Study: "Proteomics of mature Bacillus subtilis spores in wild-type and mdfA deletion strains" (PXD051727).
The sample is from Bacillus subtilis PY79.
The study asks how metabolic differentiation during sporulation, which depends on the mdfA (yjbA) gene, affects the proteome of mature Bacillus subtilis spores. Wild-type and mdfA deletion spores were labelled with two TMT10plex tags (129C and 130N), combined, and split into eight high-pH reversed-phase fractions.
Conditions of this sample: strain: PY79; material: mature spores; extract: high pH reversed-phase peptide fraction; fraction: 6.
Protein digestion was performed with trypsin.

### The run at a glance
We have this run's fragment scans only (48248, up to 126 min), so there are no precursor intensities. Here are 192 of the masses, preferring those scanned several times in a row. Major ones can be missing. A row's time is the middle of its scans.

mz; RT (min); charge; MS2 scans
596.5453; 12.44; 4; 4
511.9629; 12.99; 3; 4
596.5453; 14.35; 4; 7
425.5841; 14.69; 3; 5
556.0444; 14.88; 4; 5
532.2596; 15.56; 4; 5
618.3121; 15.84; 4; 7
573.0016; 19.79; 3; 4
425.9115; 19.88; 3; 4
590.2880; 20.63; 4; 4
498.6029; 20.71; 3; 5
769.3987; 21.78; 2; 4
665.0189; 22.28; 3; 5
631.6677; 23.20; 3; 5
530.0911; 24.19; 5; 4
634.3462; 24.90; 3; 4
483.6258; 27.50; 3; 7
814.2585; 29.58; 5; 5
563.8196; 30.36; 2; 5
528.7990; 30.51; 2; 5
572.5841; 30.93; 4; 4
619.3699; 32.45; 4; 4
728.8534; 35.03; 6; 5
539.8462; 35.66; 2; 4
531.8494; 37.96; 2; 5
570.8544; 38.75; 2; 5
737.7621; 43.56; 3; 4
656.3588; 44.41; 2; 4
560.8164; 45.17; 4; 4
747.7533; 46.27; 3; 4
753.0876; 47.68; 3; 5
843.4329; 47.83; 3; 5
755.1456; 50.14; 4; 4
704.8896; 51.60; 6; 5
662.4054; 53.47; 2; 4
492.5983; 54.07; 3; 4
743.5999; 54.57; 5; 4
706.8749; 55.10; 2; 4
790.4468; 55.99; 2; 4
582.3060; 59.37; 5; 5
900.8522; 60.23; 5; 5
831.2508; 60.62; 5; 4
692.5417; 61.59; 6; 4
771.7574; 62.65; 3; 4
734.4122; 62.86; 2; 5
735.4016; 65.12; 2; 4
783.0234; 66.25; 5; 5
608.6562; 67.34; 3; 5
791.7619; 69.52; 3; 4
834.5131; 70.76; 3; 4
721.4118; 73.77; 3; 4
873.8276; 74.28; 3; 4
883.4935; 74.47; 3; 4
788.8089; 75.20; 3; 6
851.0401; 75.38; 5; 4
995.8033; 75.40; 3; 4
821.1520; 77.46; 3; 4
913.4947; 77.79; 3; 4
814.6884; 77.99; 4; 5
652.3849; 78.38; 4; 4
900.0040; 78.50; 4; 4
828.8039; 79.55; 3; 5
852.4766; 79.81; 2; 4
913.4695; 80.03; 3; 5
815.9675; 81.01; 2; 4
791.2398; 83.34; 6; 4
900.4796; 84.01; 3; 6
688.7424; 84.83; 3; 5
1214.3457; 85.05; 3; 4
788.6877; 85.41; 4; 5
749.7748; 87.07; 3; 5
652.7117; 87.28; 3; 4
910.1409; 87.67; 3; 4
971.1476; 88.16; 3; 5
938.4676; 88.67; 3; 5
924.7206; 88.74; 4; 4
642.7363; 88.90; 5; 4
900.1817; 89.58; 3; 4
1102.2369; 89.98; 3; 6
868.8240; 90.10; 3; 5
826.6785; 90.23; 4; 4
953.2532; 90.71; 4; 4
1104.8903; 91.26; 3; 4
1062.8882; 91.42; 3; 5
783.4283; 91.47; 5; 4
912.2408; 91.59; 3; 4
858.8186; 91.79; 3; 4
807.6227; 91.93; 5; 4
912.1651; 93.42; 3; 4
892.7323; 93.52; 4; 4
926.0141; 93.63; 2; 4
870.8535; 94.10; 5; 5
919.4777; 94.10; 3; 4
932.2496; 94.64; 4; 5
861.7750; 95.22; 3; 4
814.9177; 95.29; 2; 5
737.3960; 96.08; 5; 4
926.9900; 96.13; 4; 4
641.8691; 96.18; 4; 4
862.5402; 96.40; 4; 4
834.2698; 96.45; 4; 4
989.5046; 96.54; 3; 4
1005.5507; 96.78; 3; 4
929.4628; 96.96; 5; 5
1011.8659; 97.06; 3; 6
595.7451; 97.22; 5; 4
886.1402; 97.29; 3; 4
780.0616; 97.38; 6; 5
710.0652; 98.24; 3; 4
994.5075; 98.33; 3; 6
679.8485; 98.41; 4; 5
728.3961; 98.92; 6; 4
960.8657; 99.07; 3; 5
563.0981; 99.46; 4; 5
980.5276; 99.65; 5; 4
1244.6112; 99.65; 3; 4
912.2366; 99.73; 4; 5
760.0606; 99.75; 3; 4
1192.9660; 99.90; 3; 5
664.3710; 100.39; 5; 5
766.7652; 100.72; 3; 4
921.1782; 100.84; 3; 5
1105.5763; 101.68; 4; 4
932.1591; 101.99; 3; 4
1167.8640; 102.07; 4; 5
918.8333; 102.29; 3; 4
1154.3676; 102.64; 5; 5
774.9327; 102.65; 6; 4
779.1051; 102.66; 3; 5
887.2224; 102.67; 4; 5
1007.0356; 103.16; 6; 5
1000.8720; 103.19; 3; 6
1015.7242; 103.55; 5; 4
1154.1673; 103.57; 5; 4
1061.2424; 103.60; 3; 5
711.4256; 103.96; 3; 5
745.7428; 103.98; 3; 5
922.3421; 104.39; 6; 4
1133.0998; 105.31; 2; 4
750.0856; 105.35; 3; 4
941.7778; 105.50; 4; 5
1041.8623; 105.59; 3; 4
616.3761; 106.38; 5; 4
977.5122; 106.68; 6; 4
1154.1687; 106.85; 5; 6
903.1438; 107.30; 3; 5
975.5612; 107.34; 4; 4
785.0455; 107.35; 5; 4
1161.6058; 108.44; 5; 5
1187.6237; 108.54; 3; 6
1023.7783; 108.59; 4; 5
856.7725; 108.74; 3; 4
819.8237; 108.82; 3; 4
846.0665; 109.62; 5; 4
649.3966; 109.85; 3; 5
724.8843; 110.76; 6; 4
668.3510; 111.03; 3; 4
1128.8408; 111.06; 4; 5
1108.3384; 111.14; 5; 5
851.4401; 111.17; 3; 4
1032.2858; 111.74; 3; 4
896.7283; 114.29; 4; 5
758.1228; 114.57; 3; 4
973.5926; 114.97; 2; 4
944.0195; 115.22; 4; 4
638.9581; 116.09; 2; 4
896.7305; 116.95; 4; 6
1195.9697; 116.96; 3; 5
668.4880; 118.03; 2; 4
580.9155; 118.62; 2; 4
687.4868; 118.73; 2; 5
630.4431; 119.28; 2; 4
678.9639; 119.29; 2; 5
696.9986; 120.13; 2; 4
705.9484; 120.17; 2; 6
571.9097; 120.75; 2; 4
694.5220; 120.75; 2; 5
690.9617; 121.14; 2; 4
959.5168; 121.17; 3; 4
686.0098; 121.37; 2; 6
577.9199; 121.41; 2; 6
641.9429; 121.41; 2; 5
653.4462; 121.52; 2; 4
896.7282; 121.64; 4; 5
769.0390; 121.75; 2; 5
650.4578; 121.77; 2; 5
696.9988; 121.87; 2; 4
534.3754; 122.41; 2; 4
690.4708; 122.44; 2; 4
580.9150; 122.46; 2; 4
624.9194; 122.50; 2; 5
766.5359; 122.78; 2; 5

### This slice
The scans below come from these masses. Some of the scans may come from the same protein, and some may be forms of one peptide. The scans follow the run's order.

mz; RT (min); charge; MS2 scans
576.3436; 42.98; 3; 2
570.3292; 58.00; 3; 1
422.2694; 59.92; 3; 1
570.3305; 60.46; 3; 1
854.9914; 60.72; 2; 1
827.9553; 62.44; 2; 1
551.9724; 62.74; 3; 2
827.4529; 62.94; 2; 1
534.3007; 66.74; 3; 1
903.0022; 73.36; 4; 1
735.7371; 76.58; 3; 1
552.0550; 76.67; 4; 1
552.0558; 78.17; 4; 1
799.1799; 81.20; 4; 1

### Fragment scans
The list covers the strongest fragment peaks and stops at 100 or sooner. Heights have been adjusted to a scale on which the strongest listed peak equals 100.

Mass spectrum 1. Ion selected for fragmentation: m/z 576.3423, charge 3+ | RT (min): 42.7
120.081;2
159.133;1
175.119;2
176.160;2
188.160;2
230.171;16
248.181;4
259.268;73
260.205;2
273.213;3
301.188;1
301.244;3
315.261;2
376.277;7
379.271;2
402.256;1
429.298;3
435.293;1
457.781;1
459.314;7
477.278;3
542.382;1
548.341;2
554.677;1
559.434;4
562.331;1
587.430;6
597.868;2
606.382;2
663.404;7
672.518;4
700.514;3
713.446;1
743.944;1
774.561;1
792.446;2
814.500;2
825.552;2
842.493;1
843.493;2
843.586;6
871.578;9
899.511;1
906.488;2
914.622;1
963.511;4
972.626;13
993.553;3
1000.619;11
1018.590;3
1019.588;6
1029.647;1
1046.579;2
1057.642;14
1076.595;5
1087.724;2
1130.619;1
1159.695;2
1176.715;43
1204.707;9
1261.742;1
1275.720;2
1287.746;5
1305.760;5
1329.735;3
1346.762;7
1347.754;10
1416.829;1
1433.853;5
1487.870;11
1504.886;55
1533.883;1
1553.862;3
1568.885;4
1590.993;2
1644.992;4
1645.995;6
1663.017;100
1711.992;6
Best hit: [+229.1629]-K[+229.1629]LGNEGFM[+15.9949]K[+229.1629] (90%)
Interpreted peaks: 120.081: immonium F; 230.171: intact tag; 376.277: y1; 379.271: b3^2+; 459.314: y2-CH4SO; 559.434: a1; 587.430: b1; 606.382: y3-CH4SO; 663.404: y4-CH4SO; 672.518: a2; 700.514: b2; 792.446: y5-CH4SO; 843.586: a4; 871.578: b4; 906.488: y6-CH4SO; 963.511: y7-CH4SO; 972.626: a5; 1000.619: b5; 1029.647: a6; 1057.642: b6; 1076.595: y8-CH4SO; 1176.715: a7; 1204.707: b7; 1287.746: b8-CH4SO

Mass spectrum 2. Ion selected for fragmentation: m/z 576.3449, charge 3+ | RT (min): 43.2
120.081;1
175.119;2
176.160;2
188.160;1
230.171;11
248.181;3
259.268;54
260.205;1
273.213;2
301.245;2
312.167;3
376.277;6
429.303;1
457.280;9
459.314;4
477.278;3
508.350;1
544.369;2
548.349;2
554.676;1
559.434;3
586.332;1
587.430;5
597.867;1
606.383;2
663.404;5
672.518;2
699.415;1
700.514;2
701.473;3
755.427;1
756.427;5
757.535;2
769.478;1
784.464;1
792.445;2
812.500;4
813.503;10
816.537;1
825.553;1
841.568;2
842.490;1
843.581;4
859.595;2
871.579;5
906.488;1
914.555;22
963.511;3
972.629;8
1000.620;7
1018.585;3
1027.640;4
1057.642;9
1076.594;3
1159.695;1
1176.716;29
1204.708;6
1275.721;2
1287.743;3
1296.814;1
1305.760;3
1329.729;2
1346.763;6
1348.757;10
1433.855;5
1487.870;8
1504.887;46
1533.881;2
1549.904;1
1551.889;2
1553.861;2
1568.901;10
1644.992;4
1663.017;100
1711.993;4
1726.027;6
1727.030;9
The same precursor as scan 1 and at about the same time. Recurring here: that scan's b1, b2, b4, b5, b6, b7 and y1.
Best hit: [+229.1629]-K[+229.1629]LGNEGFM[+15.9949]K[+229.1629] (90%)
Interpreted peaks: 120.081: immonium F; 230.171: intact tag; 376.277: y1; 459.314: y2-CH4SO; 559.434: a1; 587.430: b1; 606.383: y3-CH4SO; 663.404: y4-CH4SO; 672.518: a2; 700.514: b2; 757.535: b3; 792.445: y5-CH4SO; 843.581: a4; 871.579: b4; 906.488: y6-CH4SO; 963.511: y7-CH4SO; 972.629: a5; 1000.620: b5; 1057.642: b6; 1076.594: y8-CH4SO; 1176.716: a7; 1204.708: b7; 1287.743: b8-CH4SO

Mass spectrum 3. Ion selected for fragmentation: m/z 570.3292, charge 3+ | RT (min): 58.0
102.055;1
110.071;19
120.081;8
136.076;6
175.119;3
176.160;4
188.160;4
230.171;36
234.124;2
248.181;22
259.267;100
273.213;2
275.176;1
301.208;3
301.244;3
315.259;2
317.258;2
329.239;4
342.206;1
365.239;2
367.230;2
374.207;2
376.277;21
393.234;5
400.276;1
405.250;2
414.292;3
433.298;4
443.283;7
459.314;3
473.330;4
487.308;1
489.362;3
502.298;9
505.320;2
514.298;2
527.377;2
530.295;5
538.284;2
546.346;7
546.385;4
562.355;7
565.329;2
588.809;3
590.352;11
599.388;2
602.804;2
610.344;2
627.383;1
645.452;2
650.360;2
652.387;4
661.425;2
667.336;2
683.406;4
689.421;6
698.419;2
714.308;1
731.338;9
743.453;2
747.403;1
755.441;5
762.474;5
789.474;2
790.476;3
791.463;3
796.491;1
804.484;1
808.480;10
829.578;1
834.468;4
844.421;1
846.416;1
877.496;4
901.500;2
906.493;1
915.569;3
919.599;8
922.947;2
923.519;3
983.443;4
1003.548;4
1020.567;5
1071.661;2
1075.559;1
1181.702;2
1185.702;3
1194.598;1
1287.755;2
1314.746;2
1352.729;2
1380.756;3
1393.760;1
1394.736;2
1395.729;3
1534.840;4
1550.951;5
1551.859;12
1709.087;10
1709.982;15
Best hit: [+229.1629]-VNFVPDRFEK[+229.1629] (99%)
Interpreted peaks: 102.055: immonium E; 120.081: immonium F; 230.171: intact tag; 301.244: a1; 329.239: b1; 376.277: y1; 443.283: b2; 487.308: y2-H2O; 505.320: y2; 562.355: a3; 590.352: b3; 652.387: y3; 661.425: a4; 689.421: b4; 790.476: y4-H2O; 791.463: y4-NH3; 901.500: b6; 906.493: y5-NH3; 923.519: y5; 1003.548: y6-NH3; 1020.567: y6; 1380.756: y9

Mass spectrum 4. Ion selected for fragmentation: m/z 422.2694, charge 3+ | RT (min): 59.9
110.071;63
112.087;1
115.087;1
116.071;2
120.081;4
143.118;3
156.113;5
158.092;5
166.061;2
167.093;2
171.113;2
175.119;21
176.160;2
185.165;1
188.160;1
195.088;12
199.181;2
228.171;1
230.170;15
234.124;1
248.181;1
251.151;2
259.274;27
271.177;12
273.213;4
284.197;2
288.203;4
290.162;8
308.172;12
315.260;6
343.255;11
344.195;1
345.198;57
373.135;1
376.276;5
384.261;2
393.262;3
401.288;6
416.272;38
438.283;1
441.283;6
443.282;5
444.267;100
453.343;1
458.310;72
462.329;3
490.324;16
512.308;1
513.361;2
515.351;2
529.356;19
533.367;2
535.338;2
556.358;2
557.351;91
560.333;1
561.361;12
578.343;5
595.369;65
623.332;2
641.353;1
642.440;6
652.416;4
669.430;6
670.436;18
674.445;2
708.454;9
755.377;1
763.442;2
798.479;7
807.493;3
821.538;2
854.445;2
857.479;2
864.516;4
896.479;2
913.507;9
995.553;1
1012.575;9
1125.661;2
Best hit: [+229.1629]-DVLIHGLIR (99%)
Interpreted peaks: 110.071: immonium H; 112.087: immonium R-NH3; 143.118: GL-CO internal; 158.092: y1-NH3; 167.093: HG-CO internal; 171.113: GL internal; 175.119: y1; 195.088: HG internal; 230.170: intact tag; 251.151: IH internal; 271.177: y2-NH3; 284.197: GLI internal; 288.203: y2; 308.172: IHG internal; 345.198: b1; 384.261: y3-NH3; 401.288: y3; 416.272: prec-H2O^3+; 441.283: y4-NH3; 444.267: b2; 458.310: y4; 529.356: a3; 557.351: b3; 578.343: y5-NH3; 595.369: y5; 642.440: a4; 670.436: b4; 708.454: y6; 807.493: b5; 821.538: y7; 864.516: b6

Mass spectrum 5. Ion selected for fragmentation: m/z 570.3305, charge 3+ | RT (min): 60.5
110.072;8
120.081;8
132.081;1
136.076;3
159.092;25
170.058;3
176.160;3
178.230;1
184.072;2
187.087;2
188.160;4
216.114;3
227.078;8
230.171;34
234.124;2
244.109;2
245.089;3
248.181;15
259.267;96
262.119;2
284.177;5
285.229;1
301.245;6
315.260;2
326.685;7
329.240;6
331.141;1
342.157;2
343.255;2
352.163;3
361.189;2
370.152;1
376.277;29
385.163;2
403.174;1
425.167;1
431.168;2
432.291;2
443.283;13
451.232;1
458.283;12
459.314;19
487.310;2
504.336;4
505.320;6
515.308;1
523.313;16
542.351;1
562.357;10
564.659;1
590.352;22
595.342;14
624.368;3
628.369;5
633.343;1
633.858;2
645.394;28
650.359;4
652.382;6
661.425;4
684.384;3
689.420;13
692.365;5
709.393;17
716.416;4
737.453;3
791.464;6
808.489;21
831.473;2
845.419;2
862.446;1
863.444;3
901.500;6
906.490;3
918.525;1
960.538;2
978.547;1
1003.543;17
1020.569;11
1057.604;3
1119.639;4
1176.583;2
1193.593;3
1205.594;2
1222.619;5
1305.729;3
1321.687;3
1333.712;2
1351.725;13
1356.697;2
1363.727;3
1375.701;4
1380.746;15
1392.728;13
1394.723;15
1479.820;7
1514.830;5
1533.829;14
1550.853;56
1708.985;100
The same precursor as scan 3, but 2 min later. Shared peaks include scan 3's b3, b4, b6, y1, y2, y3, y6 and y9.
Best hit: [+229.1629]-VNFVPDRFEK[+229.1629] (99%)
Interpreted peaks: 120.081: immonium F; 230.171: intact tag; 301.245: a1; 329.240: b1; 361.189: NFV internal; 376.277: y1; 443.283: b2; 487.310: y2-H2O; 505.320: y2; 562.357: a3; 564.659: prec-NH3^3+; 590.352: b3; 633.858: y8^2+; 652.382: y3; 661.425: a4; 689.420: b4; 791.464: y4-NH3; 808.489: y4; 901.500: b6; 906.490: y5-NH3; 1003.543: y6-NH3; 1020.569: y6; 1057.604: b7; 1119.639: y7; 1333.712: b9; 1363.727: y9-NH3; 1380.746: y9; 1708.985: prec

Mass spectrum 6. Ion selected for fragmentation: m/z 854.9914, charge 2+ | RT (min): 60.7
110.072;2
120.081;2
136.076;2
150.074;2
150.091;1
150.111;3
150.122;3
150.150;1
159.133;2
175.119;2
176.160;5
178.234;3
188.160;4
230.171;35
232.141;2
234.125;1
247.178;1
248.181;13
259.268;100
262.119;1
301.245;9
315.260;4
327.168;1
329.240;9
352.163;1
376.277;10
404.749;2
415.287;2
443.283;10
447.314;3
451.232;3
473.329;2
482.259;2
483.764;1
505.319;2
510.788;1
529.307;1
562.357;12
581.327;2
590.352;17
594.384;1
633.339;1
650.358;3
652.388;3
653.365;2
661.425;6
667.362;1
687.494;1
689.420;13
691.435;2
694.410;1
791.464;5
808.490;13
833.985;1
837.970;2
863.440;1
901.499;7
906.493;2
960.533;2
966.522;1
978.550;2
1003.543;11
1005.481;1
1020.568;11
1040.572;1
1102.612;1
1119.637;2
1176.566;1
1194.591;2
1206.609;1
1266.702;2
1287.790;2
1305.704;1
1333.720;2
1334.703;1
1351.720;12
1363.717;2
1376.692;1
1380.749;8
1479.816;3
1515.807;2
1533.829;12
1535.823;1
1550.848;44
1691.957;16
The same neutral mass as scan 5, in a different charge state and at about the same time. The peaks in common include scan 5's b9, y1, y2, y3, y4, y6, y7 and y9.
Best hit: [+229.1629]-VNFVPDRFEK[+229.1629] (99%)
Interpreted peaks: 120.081: immonium F; 230.171: intact tag; 301.245: a1; 329.240: b1; 376.277: y1; 415.287: a2; 443.283: b2; 505.319: y2; 510.788: y6^2+; 529.307: b7^2+; 562.357: a3; 590.352: b3; 652.388: y3; 661.425: a4; 667.362: b9^2+; 689.420: b4; 791.464: y4-NH3; 808.490: y4; 901.499: b6; 906.493: y5-NH3; 1003.543: y6-NH3; 1020.568: y6; 1040.572: b7-NH3; 1102.612: y7-NH3; 1119.637: y7; 1266.702: y8; 1333.720: b9; 1363.717: y9-NH3; 1380.749: y9

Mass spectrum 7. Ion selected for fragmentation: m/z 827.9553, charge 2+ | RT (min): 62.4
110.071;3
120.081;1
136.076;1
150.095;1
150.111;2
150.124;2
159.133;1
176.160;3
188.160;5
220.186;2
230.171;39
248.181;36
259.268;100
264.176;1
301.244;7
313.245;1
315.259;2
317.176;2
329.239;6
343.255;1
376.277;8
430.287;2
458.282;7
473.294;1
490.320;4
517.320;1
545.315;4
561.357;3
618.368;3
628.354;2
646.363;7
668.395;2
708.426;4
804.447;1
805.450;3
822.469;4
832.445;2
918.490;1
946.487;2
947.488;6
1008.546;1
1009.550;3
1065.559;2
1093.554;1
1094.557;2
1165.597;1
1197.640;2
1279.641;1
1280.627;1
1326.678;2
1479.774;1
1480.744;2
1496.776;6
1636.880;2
Best hit: [+229.1629]-VESTWNFANK[+229.1629] selected as M+1 (99%)
Interpreted peaks: 120.081: immonium F; 230.171: intact tag; 301.244: a1; 329.239: b1; 376.277: y1; 430.287: a2; 458.282: b2; 473.294: y2-NH3; 490.320: y2; 517.320: a3; 545.315: b3; 561.357: y3; 618.368: a4; 628.354: b4-H2O; 646.363: b4; 708.426: y4; 804.447: a5; 805.450: y5-NH3; 822.469: y5; 832.445: b5; 918.490: a6; 946.487: b6; 947.488: b6 iso1; 1008.546: y6; 1009.550: y6 iso1; 1065.559: a7; 1093.554: b7; 1094.557: b7 iso1

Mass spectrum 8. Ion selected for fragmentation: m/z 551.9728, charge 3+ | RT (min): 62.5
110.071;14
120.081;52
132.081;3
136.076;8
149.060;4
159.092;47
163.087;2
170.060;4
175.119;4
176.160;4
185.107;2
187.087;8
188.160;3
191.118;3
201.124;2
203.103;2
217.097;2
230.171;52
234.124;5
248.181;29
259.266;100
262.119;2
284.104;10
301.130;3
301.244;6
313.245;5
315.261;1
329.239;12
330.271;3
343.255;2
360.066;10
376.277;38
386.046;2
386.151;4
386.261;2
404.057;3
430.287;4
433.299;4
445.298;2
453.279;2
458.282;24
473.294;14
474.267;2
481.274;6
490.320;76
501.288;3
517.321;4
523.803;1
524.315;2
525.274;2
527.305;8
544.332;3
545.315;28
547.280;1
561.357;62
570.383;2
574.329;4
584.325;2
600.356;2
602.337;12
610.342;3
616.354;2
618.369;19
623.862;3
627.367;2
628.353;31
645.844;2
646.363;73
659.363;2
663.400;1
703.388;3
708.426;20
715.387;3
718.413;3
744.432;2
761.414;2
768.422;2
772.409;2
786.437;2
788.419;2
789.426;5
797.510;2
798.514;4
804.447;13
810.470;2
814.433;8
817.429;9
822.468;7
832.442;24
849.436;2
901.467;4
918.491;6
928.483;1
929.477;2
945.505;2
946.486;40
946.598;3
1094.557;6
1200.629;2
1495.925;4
Best hit: [+229.1629]-VESTWNFANK[+229.1629] (99%)
Interpreted peaks: 120.081: immonium F; 159.092: immonium W; 230.171: intact tag; 234.124: NF-CO internal; 262.119: NF internal; 301.130: WN internal; 301.244: a1; 329.239: b1; 376.277: y1; 430.287: a2; 458.282: b2; 473.294: y2-NH3; 490.320: y2; 517.321: a3; 527.305: b3-H2O; 544.332: y3-NH3; 545.315: b3; 561.357: y3; 618.369: a4; 628.353: b4-H2O; 646.363: b4; 708.426: y4; 804.447: a5; 814.433: b5-H2O; 822.468: y5; 832.442: b5; 918.491: a6; 928.483: b6-H2O; 946.486: b6

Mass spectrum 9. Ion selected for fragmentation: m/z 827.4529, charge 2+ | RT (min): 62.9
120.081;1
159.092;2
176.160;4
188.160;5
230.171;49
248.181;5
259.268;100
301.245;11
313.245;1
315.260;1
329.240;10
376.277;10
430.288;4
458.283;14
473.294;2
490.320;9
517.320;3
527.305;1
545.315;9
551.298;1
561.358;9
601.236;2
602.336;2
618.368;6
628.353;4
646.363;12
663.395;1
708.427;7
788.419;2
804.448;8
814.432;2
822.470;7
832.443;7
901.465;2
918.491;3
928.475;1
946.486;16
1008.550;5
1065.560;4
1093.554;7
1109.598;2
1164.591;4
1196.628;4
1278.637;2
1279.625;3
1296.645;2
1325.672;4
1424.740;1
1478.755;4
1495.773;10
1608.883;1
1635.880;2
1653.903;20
Same neutral mass as scan 8, in a different charge state and at about the same time. The peaks in common include scan 8's b4, b5, b6, y1, y2, y3, y4 and y5.
Best hit: [+229.1629]-VESTWNFANK[+229.1629] (99%)
Interpreted peaks: 120.081: immonium F; 159.092: immonium W; 230.171: intact tag; 301.245: a1; 329.240: b1; 376.277: y1; 430.288: a2; 458.283: b2; 473.294: y2-NH3; 490.320: y2; 517.320: a3; 527.305: b3-H2O; 545.315: b3; 561.358: y3; 618.368: a4; 628.353: b4-H2O; 646.363: b4; 708.427: y4; 804.448: a5; 814.432: b5-H2O; 822.470: y5; 832.443: b5; 918.491: a6; 928.475: b6-H2O; 946.486: b6; 1008.550: y6; 1065.560: a7; 1093.554: b7; 1109.598: y7; 1164.591: b8; 1196.628: y8; 1278.637: b9; 1325.672: y9; 1653.903: prec

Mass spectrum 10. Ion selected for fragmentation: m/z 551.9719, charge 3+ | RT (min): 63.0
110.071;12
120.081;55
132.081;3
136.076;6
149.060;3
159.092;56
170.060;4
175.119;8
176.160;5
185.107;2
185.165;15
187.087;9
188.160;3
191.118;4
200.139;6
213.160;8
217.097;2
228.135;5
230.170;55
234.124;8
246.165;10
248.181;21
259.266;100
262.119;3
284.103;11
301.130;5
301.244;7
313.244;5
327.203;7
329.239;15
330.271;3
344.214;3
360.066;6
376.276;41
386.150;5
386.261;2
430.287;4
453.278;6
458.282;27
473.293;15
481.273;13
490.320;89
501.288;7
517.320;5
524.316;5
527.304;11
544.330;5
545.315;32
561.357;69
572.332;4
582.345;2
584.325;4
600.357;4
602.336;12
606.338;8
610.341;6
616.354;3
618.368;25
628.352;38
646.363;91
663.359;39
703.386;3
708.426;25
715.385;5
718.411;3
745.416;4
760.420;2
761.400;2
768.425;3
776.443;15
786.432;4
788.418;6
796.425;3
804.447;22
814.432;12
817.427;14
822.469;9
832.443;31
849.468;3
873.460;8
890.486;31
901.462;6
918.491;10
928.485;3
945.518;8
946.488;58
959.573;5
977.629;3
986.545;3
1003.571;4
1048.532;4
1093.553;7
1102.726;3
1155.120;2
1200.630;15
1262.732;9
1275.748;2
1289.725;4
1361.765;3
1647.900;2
Same neutral mass as scan 9, in a different charge state and at about the same time. Shared peaks include that scan's b5, b6, b7, y1, y2, y3, y4 and y5.
Best hit: [+229.1629]-VESTWNFANK[+229.1629] (99%)
Interpreted peaks: 120.081: immonium F; 159.092: immonium W; 230.170: intact tag; 234.124: NF-CO internal; 262.119: NF internal; 301.130: WN internal; 301.244: a1; 329.239: b1; 376.276: y1; 430.287: a2; 458.282: b2; 473.293: y2-NH3; 490.320: y2; 517.320: a3; 527.304: b3-H2O; 544.330: y3-NH3; 545.315: b3; 561.357: y3; 618.368: a4; 628.352: b4-H2O; 646.363: b4; 708.426: y4; 804.447: a5; 814.432: b5-H2O; 822.469: y5; 832.443: b5; 918.491: a6; 946.488: b6; 1093.553: b7

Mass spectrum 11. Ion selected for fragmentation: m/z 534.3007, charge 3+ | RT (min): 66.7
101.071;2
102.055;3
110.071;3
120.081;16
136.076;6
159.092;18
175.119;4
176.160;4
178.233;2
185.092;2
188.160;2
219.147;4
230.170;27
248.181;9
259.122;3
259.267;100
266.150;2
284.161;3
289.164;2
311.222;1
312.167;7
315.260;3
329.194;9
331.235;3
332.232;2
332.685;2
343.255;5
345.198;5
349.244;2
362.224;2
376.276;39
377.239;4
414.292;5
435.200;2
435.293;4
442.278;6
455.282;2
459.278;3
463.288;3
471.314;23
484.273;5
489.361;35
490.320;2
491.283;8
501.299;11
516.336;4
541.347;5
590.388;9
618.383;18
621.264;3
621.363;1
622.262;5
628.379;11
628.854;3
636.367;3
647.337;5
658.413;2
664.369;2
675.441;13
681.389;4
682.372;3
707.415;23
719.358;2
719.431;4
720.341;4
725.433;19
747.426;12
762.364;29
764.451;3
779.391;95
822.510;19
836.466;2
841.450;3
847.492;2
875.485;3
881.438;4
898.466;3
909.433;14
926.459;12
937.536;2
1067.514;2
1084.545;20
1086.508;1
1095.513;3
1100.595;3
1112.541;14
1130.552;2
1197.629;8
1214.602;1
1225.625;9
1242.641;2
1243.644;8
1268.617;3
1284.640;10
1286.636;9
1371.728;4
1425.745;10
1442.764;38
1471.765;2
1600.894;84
Best hit: [+229.1629]-DRYDFWLK[+229.1629] (99%)
Interpreted peaks: 120.081: immonium F; 136.076: immonium Y; 159.092: immonium W; 230.170: intact tag; 332.685: b3^2+; 345.198: b1; 376.276: y1; 435.200: RYD internal; 484.273: b2-NH3; 489.361: y2; 501.299: b2; 628.854: y7^2+; 636.367: a3; 647.337: b3-NH3; 658.413: y3-NH3; 664.369: b3; 675.441: y3; 762.364: b4-NH3; 779.391: b4; 822.510: y4; 898.466: a5; 909.433: b5-NH3; 926.459: b5; 937.536: y5; 1084.545: a6; 1095.513: b6-NH3; 1100.595: y6; 1112.541: b6; 1197.629: a7; 1225.625: b7; 1600.894: prec
Apparently also in the isolation window: [+229.1629]-LAGFEQPSVLPGR, 3+, precursor 533.97. Ions: 175.119: y1; 329.194: y3; 414.292: b2; 442.278: y4; 471.314: b3; 541.347: y5; 618.383: b4; 628.379: y6; 725.433: y7; 747.426: b5; 875.485: b6

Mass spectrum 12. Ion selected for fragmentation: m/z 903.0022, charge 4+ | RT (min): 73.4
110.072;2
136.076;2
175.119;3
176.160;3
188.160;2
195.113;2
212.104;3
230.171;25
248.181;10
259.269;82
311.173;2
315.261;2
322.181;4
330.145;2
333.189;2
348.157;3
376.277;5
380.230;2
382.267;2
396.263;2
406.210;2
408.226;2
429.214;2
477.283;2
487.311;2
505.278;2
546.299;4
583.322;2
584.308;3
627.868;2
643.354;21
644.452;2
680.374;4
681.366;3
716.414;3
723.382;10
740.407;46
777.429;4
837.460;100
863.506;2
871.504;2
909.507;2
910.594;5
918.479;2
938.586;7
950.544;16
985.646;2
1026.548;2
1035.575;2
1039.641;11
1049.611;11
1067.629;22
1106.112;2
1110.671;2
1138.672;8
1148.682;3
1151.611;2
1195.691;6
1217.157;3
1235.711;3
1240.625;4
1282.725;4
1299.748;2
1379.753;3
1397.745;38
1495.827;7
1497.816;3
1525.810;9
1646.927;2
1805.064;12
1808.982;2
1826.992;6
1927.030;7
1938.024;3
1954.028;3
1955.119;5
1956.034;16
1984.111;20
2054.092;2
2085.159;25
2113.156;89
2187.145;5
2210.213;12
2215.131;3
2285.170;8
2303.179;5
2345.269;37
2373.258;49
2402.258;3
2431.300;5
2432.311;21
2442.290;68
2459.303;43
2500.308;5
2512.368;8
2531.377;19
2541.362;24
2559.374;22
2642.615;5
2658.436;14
Best hit: [+229.1629]-GK[+229.1629]FFEAGSDQTK[+229.1629]EPYSVVIPPPNVTGR selected as M+1 (99%)
Interpreted peaks: 136.076: immonium Y; 175.119: y1; 195.113: PP internal; 212.104: PN internal; 230.171: intact tag; 311.173: PNV internal; 322.181: y6^2+; 330.145: FEA-H2O internal; 333.189: y3; 348.157: FEA internal; 396.263: b3^2+; 406.210: PPPN internal; 408.226: PPNV internal; 487.311: K[+229.1629]E internal; 505.278: PPPNV internal; 546.299: y5; 643.354: y6; 644.452: b2; 716.414: QTK[+229.1629]E internal; 723.382: y7-NH3; 740.407: y7; 837.460: y8; 910.594: a4; 938.586: b4; 950.544: y9; 1039.641: a5; 1049.611: y10; 1067.629: b5; 1110.671: a6; 1138.672: b6; 1148.682: y11; 1195.691: b7; 1235.711: y12; 1282.725: b8; 1397.745: b9; 1495.827: y14; 1497.816: a10; 1525.810: b10; 1984.111: b12; 2085.159: a13; 2113.156: b13; 2210.213: b14; 2345.269: a15; 2373.258: b15; 2442.290: b16-H2O; 2531.377: a17; 2541.362: y22; 2559.374: b17; 2658.436: b18

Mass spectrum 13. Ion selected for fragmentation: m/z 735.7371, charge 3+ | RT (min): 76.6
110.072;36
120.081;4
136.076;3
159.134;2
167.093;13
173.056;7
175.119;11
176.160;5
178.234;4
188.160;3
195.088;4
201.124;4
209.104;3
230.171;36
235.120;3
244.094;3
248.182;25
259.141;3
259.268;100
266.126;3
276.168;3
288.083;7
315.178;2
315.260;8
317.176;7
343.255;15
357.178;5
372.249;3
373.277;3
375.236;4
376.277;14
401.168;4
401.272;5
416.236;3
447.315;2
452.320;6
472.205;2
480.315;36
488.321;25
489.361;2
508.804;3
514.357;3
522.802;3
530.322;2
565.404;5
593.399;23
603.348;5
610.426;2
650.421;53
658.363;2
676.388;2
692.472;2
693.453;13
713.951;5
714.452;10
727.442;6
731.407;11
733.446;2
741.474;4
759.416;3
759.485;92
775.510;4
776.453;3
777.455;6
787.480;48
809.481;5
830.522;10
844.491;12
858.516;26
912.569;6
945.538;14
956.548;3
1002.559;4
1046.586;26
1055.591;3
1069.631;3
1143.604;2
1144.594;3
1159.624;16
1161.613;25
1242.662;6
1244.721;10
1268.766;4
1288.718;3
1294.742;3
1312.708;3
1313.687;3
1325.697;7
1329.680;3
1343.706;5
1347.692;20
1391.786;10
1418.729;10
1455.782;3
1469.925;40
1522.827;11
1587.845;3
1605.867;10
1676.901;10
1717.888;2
Best hit: [+229.1629]-LHLGHAWDTTLQDIVTR (99%)
Interpreted peaks: 110.072: immonium H; 167.093: GH-CO internal; 175.119: y1; 195.088: GH internal; 201.124: VT internal; 209.104: HA internal; 230.171: intact tag; 244.094: QD internal; 259.141: y2-NH3; 266.126: GHA internal; 276.168: y2; 315.260: a1; 343.255: b1; 357.178: LQD internal; 375.236: y3; 452.320: a2; 480.315: b2; 488.321: y4; 522.802: b7^2+; 565.404: a3; 593.399: b3; 603.348: y5; 650.421: b4; 731.407: y6; 759.485: a5; 787.480: b5; 830.522: a6; 844.491: y7; 858.516: b6; 945.538: y8; 1046.586: y9; 1143.604: y10-H2O; 1144.594: y10-NH3; 1159.624: b8; 1161.613: y10; 1242.662: b9-H2O; 1329.680: y11-H2O; 1343.706: b10-H2O; 1347.692: y11; 1418.729: y12; 1717.888: b13

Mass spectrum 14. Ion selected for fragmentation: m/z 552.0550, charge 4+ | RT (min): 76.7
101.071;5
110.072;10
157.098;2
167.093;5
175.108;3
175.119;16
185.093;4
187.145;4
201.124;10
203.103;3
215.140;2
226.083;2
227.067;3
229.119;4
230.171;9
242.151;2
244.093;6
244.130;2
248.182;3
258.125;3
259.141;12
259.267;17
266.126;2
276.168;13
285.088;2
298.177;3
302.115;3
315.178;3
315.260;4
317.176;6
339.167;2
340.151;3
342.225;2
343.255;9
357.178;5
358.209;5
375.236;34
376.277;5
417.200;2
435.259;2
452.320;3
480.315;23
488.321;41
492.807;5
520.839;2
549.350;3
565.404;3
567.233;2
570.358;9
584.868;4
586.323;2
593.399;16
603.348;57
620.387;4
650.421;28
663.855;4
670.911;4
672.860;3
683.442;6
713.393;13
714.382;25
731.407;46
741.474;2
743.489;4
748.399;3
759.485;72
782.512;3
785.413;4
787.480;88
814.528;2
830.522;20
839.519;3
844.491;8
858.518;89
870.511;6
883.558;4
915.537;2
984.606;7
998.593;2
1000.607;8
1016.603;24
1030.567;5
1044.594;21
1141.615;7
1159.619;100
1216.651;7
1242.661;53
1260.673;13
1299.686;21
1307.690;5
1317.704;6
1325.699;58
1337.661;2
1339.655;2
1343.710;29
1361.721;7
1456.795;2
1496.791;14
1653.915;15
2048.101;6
Same neutral mass as scan 13, in a different charge state and at about the same time. Shared peaks include scan 13's b8, y1, y2, y3, y4, y5, y6 and y7.
Best hit: [+229.1629]-LHLGHAWDTTLQDIVTR (99%)
Interpreted peaks: 101.071: immonium Q; 110.072: immonium H; 175.108: TT-CO internal; 175.119: y1; 185.093: TT-H2O internal; 187.145: TL-CO internal; 201.124: VT internal; 203.103: TT internal; 215.140: TL internal; 229.119: DI internal; 230.171: intact tag; 242.151: LQ internal; 244.093: QD internal; 258.125: AW internal; 259.141: y2-NH3; 266.126: GHA internal; 276.168: y2; 302.115: WD internal; 315.260: a1; 343.255: b1; 357.178: LQD internal; 358.209: y3-NH3; 375.236: y3; 452.320: a2; 480.315: b2; 488.321: y4; 565.404: a3; 586.323: y5-NH3; 593.399: b3; 603.348: y5; 650.421: b4; 713.393: y6-H2O; 714.382: y6-NH3; 731.407: y6; 759.485: a5; 787.480: b5; 830.522: a6; 844.491: y7; 858.518: b6; 1016.603: a7; 1044.594: b7; 1141.615: b8-H2O; 1159.619: b8; 1242.661: b9-H2O; 1260.673: b9; 1343.710: b10-H2O; 1361.721: b10; 1456.795: b11-H2O

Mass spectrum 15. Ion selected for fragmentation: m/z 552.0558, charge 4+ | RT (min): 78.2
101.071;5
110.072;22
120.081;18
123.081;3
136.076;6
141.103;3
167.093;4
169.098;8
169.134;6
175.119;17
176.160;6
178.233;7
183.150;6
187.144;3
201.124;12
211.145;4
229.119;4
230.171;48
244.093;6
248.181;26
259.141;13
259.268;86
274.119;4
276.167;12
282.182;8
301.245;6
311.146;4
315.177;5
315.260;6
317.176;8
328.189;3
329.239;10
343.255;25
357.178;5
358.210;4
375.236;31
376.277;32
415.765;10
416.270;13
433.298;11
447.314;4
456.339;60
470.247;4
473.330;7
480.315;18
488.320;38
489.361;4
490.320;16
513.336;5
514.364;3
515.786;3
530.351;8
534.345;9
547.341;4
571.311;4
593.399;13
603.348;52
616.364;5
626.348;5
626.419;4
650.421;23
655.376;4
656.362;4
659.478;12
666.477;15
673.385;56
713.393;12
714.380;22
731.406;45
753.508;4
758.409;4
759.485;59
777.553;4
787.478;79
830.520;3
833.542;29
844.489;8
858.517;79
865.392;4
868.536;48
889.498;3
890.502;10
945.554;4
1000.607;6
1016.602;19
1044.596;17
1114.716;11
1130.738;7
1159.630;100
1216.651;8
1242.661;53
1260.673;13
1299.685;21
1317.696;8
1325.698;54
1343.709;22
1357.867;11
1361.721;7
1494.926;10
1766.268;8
The same precursor as scan 14, but 2 min later. Recurring here: scan 14's b10, y1, y2, y3, y4, y5, y6 and y7.
Best hit: [+229.1629]-LHLGHAWDTTLQDIVTR (99%)
Interpreted peaks: 101.071: immonium Q; 110.072: immonium H; 175.119: y1; 201.124: VT internal; 229.119: DI internal; 230.171: intact tag; 244.093: QD internal; 259.141: y2-NH3; 276.167: y2; 315.260: a1; 328.189: DIV internal; 343.255: b1; 357.178: LQD internal; 358.210: y3-NH3; 375.236: y3; 480.315: b2; 488.320: y4; 571.311: b8-H2O^2+; 593.399: b3; 603.348: y5; 650.421: b4; 713.393: y6-H2O; 714.380: y6-NH3; 731.406: y6; 759.485: a5; 787.478: b5; 830.520: a6; 844.489: y7; 858.517: b6; 1016.602: a7; 1044.596: b7; 1159.630: b8; 1242.661: b9-H2O; 1260.673: b9; 1343.709: b10-H2O; 1361.721: b10

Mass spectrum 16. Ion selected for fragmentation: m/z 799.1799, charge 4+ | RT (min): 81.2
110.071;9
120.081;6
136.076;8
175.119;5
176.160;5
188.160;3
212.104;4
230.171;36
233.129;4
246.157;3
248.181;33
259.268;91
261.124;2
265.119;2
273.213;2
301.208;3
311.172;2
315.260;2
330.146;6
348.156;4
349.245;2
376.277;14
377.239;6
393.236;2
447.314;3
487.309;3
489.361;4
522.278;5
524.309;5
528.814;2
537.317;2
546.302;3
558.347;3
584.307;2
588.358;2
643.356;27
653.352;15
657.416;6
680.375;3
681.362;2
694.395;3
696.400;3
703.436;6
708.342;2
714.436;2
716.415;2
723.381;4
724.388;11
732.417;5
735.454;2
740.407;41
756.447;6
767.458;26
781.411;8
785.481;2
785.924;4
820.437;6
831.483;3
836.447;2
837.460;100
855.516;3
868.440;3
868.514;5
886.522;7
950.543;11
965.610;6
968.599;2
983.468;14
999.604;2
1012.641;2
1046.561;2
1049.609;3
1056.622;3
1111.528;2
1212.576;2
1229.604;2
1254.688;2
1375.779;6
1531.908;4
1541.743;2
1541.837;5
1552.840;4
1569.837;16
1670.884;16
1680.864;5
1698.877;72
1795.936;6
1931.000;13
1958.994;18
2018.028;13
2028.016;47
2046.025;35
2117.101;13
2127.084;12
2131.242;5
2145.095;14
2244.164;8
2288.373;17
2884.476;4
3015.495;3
Best hit: [+229.1629]-FFEAGSDQTK[+229.1629]EPYSVVIPPPNVTGR (99%)
Interpreted peaks: 120.081: immonium F; 136.076: immonium Y; 175.119: y1; 212.104: PN internal; 230.171: intact tag; 233.129: PY-CO internal; 261.124: PY internal; 311.172: PNV internal; 330.146: FEA-H2O internal; 348.156: FEA internal; 349.245: a1; 377.239: b1; 487.309: K[+229.1629]E internal; 524.309: b2; 546.302: y5; 588.358: TK[+229.1629]E internal; 643.356: y6; 653.352: b3; 716.415: QTK[+229.1629]E internal; 723.381: y7-NH3; 724.388: b4; 740.407: y7; 781.411: b5; 820.437: y8-NH3; 837.460: y8; 868.440: b6; 950.543: y9; 983.468: b7; 1049.609: y10; 1111.528: b8; 1212.576: b9; 1541.837: a10; 1569.837: b10; 1670.884: a11; 1680.864: b11-H2O; 1698.877: b11; 1795.936: b12; 1931.000: a13; 1958.994: b13; 2018.028: a14; 2028.016: b14-H2O; 2046.025: b14; 2117.101: a15; 2127.084: b15-H2O; 2145.095: b15; 2244.164: b16

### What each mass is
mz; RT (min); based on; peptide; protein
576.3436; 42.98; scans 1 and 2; [+229.1629]-K[+229.1629]LGNEGFM[+15.9949]K[+229.1629]; valS
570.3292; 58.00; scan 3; [+229.1629]-VNFVPDRFEK[+229.1629]; valS
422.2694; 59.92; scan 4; [+229.1629]-DVLIHGLIR; valS
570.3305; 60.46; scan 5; [+229.1629]-VNFVPDRFEK[+229.1629]; valS
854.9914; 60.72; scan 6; [+229.1629]-VNFVPDRFEK[+229.1629]; valS
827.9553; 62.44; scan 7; [+229.1629]-VESTWNFANK[+229.1629] selected as M+1; valS
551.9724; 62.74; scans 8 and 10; [+229.1629]-VESTWNFANK[+229.1629]; valS
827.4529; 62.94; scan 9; [+229.1629]-VESTWNFANK[+229.1629]; valS
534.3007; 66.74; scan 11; [+229.1629]-DRYDFWLK[+229.1629]; valS
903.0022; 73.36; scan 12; [+229.1629]-GK[+229.1629]FFEAGSDQTK[+229.1629]EPYSVVIPPPNVTGR selected as M+1; valS
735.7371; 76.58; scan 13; [+229.1629]-LHLGHAWDTTLQDIVTR; valS
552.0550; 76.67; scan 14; [+229.1629]-LHLGHAWDTTLQDIVTR; valS
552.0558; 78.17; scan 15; [+229.1629]-LHLGHAWDTTLQDIVTR; valS
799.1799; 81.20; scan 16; [+229.1629]-FFEAGSDQTK[+229.1629]EPYSVVIPPPNVTGR; valS

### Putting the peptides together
- Scans 1, 2, 3, 4, 5, 6, 7, 8, 9, 10, 11, 12, 13, 14, 15 and 16: 8 peptides of Valine--tRNA ligase (valS, Q05873). These scans cover residues 20-71, 385-394, 511-519, 569-578 and 839-847 of its 880 residues.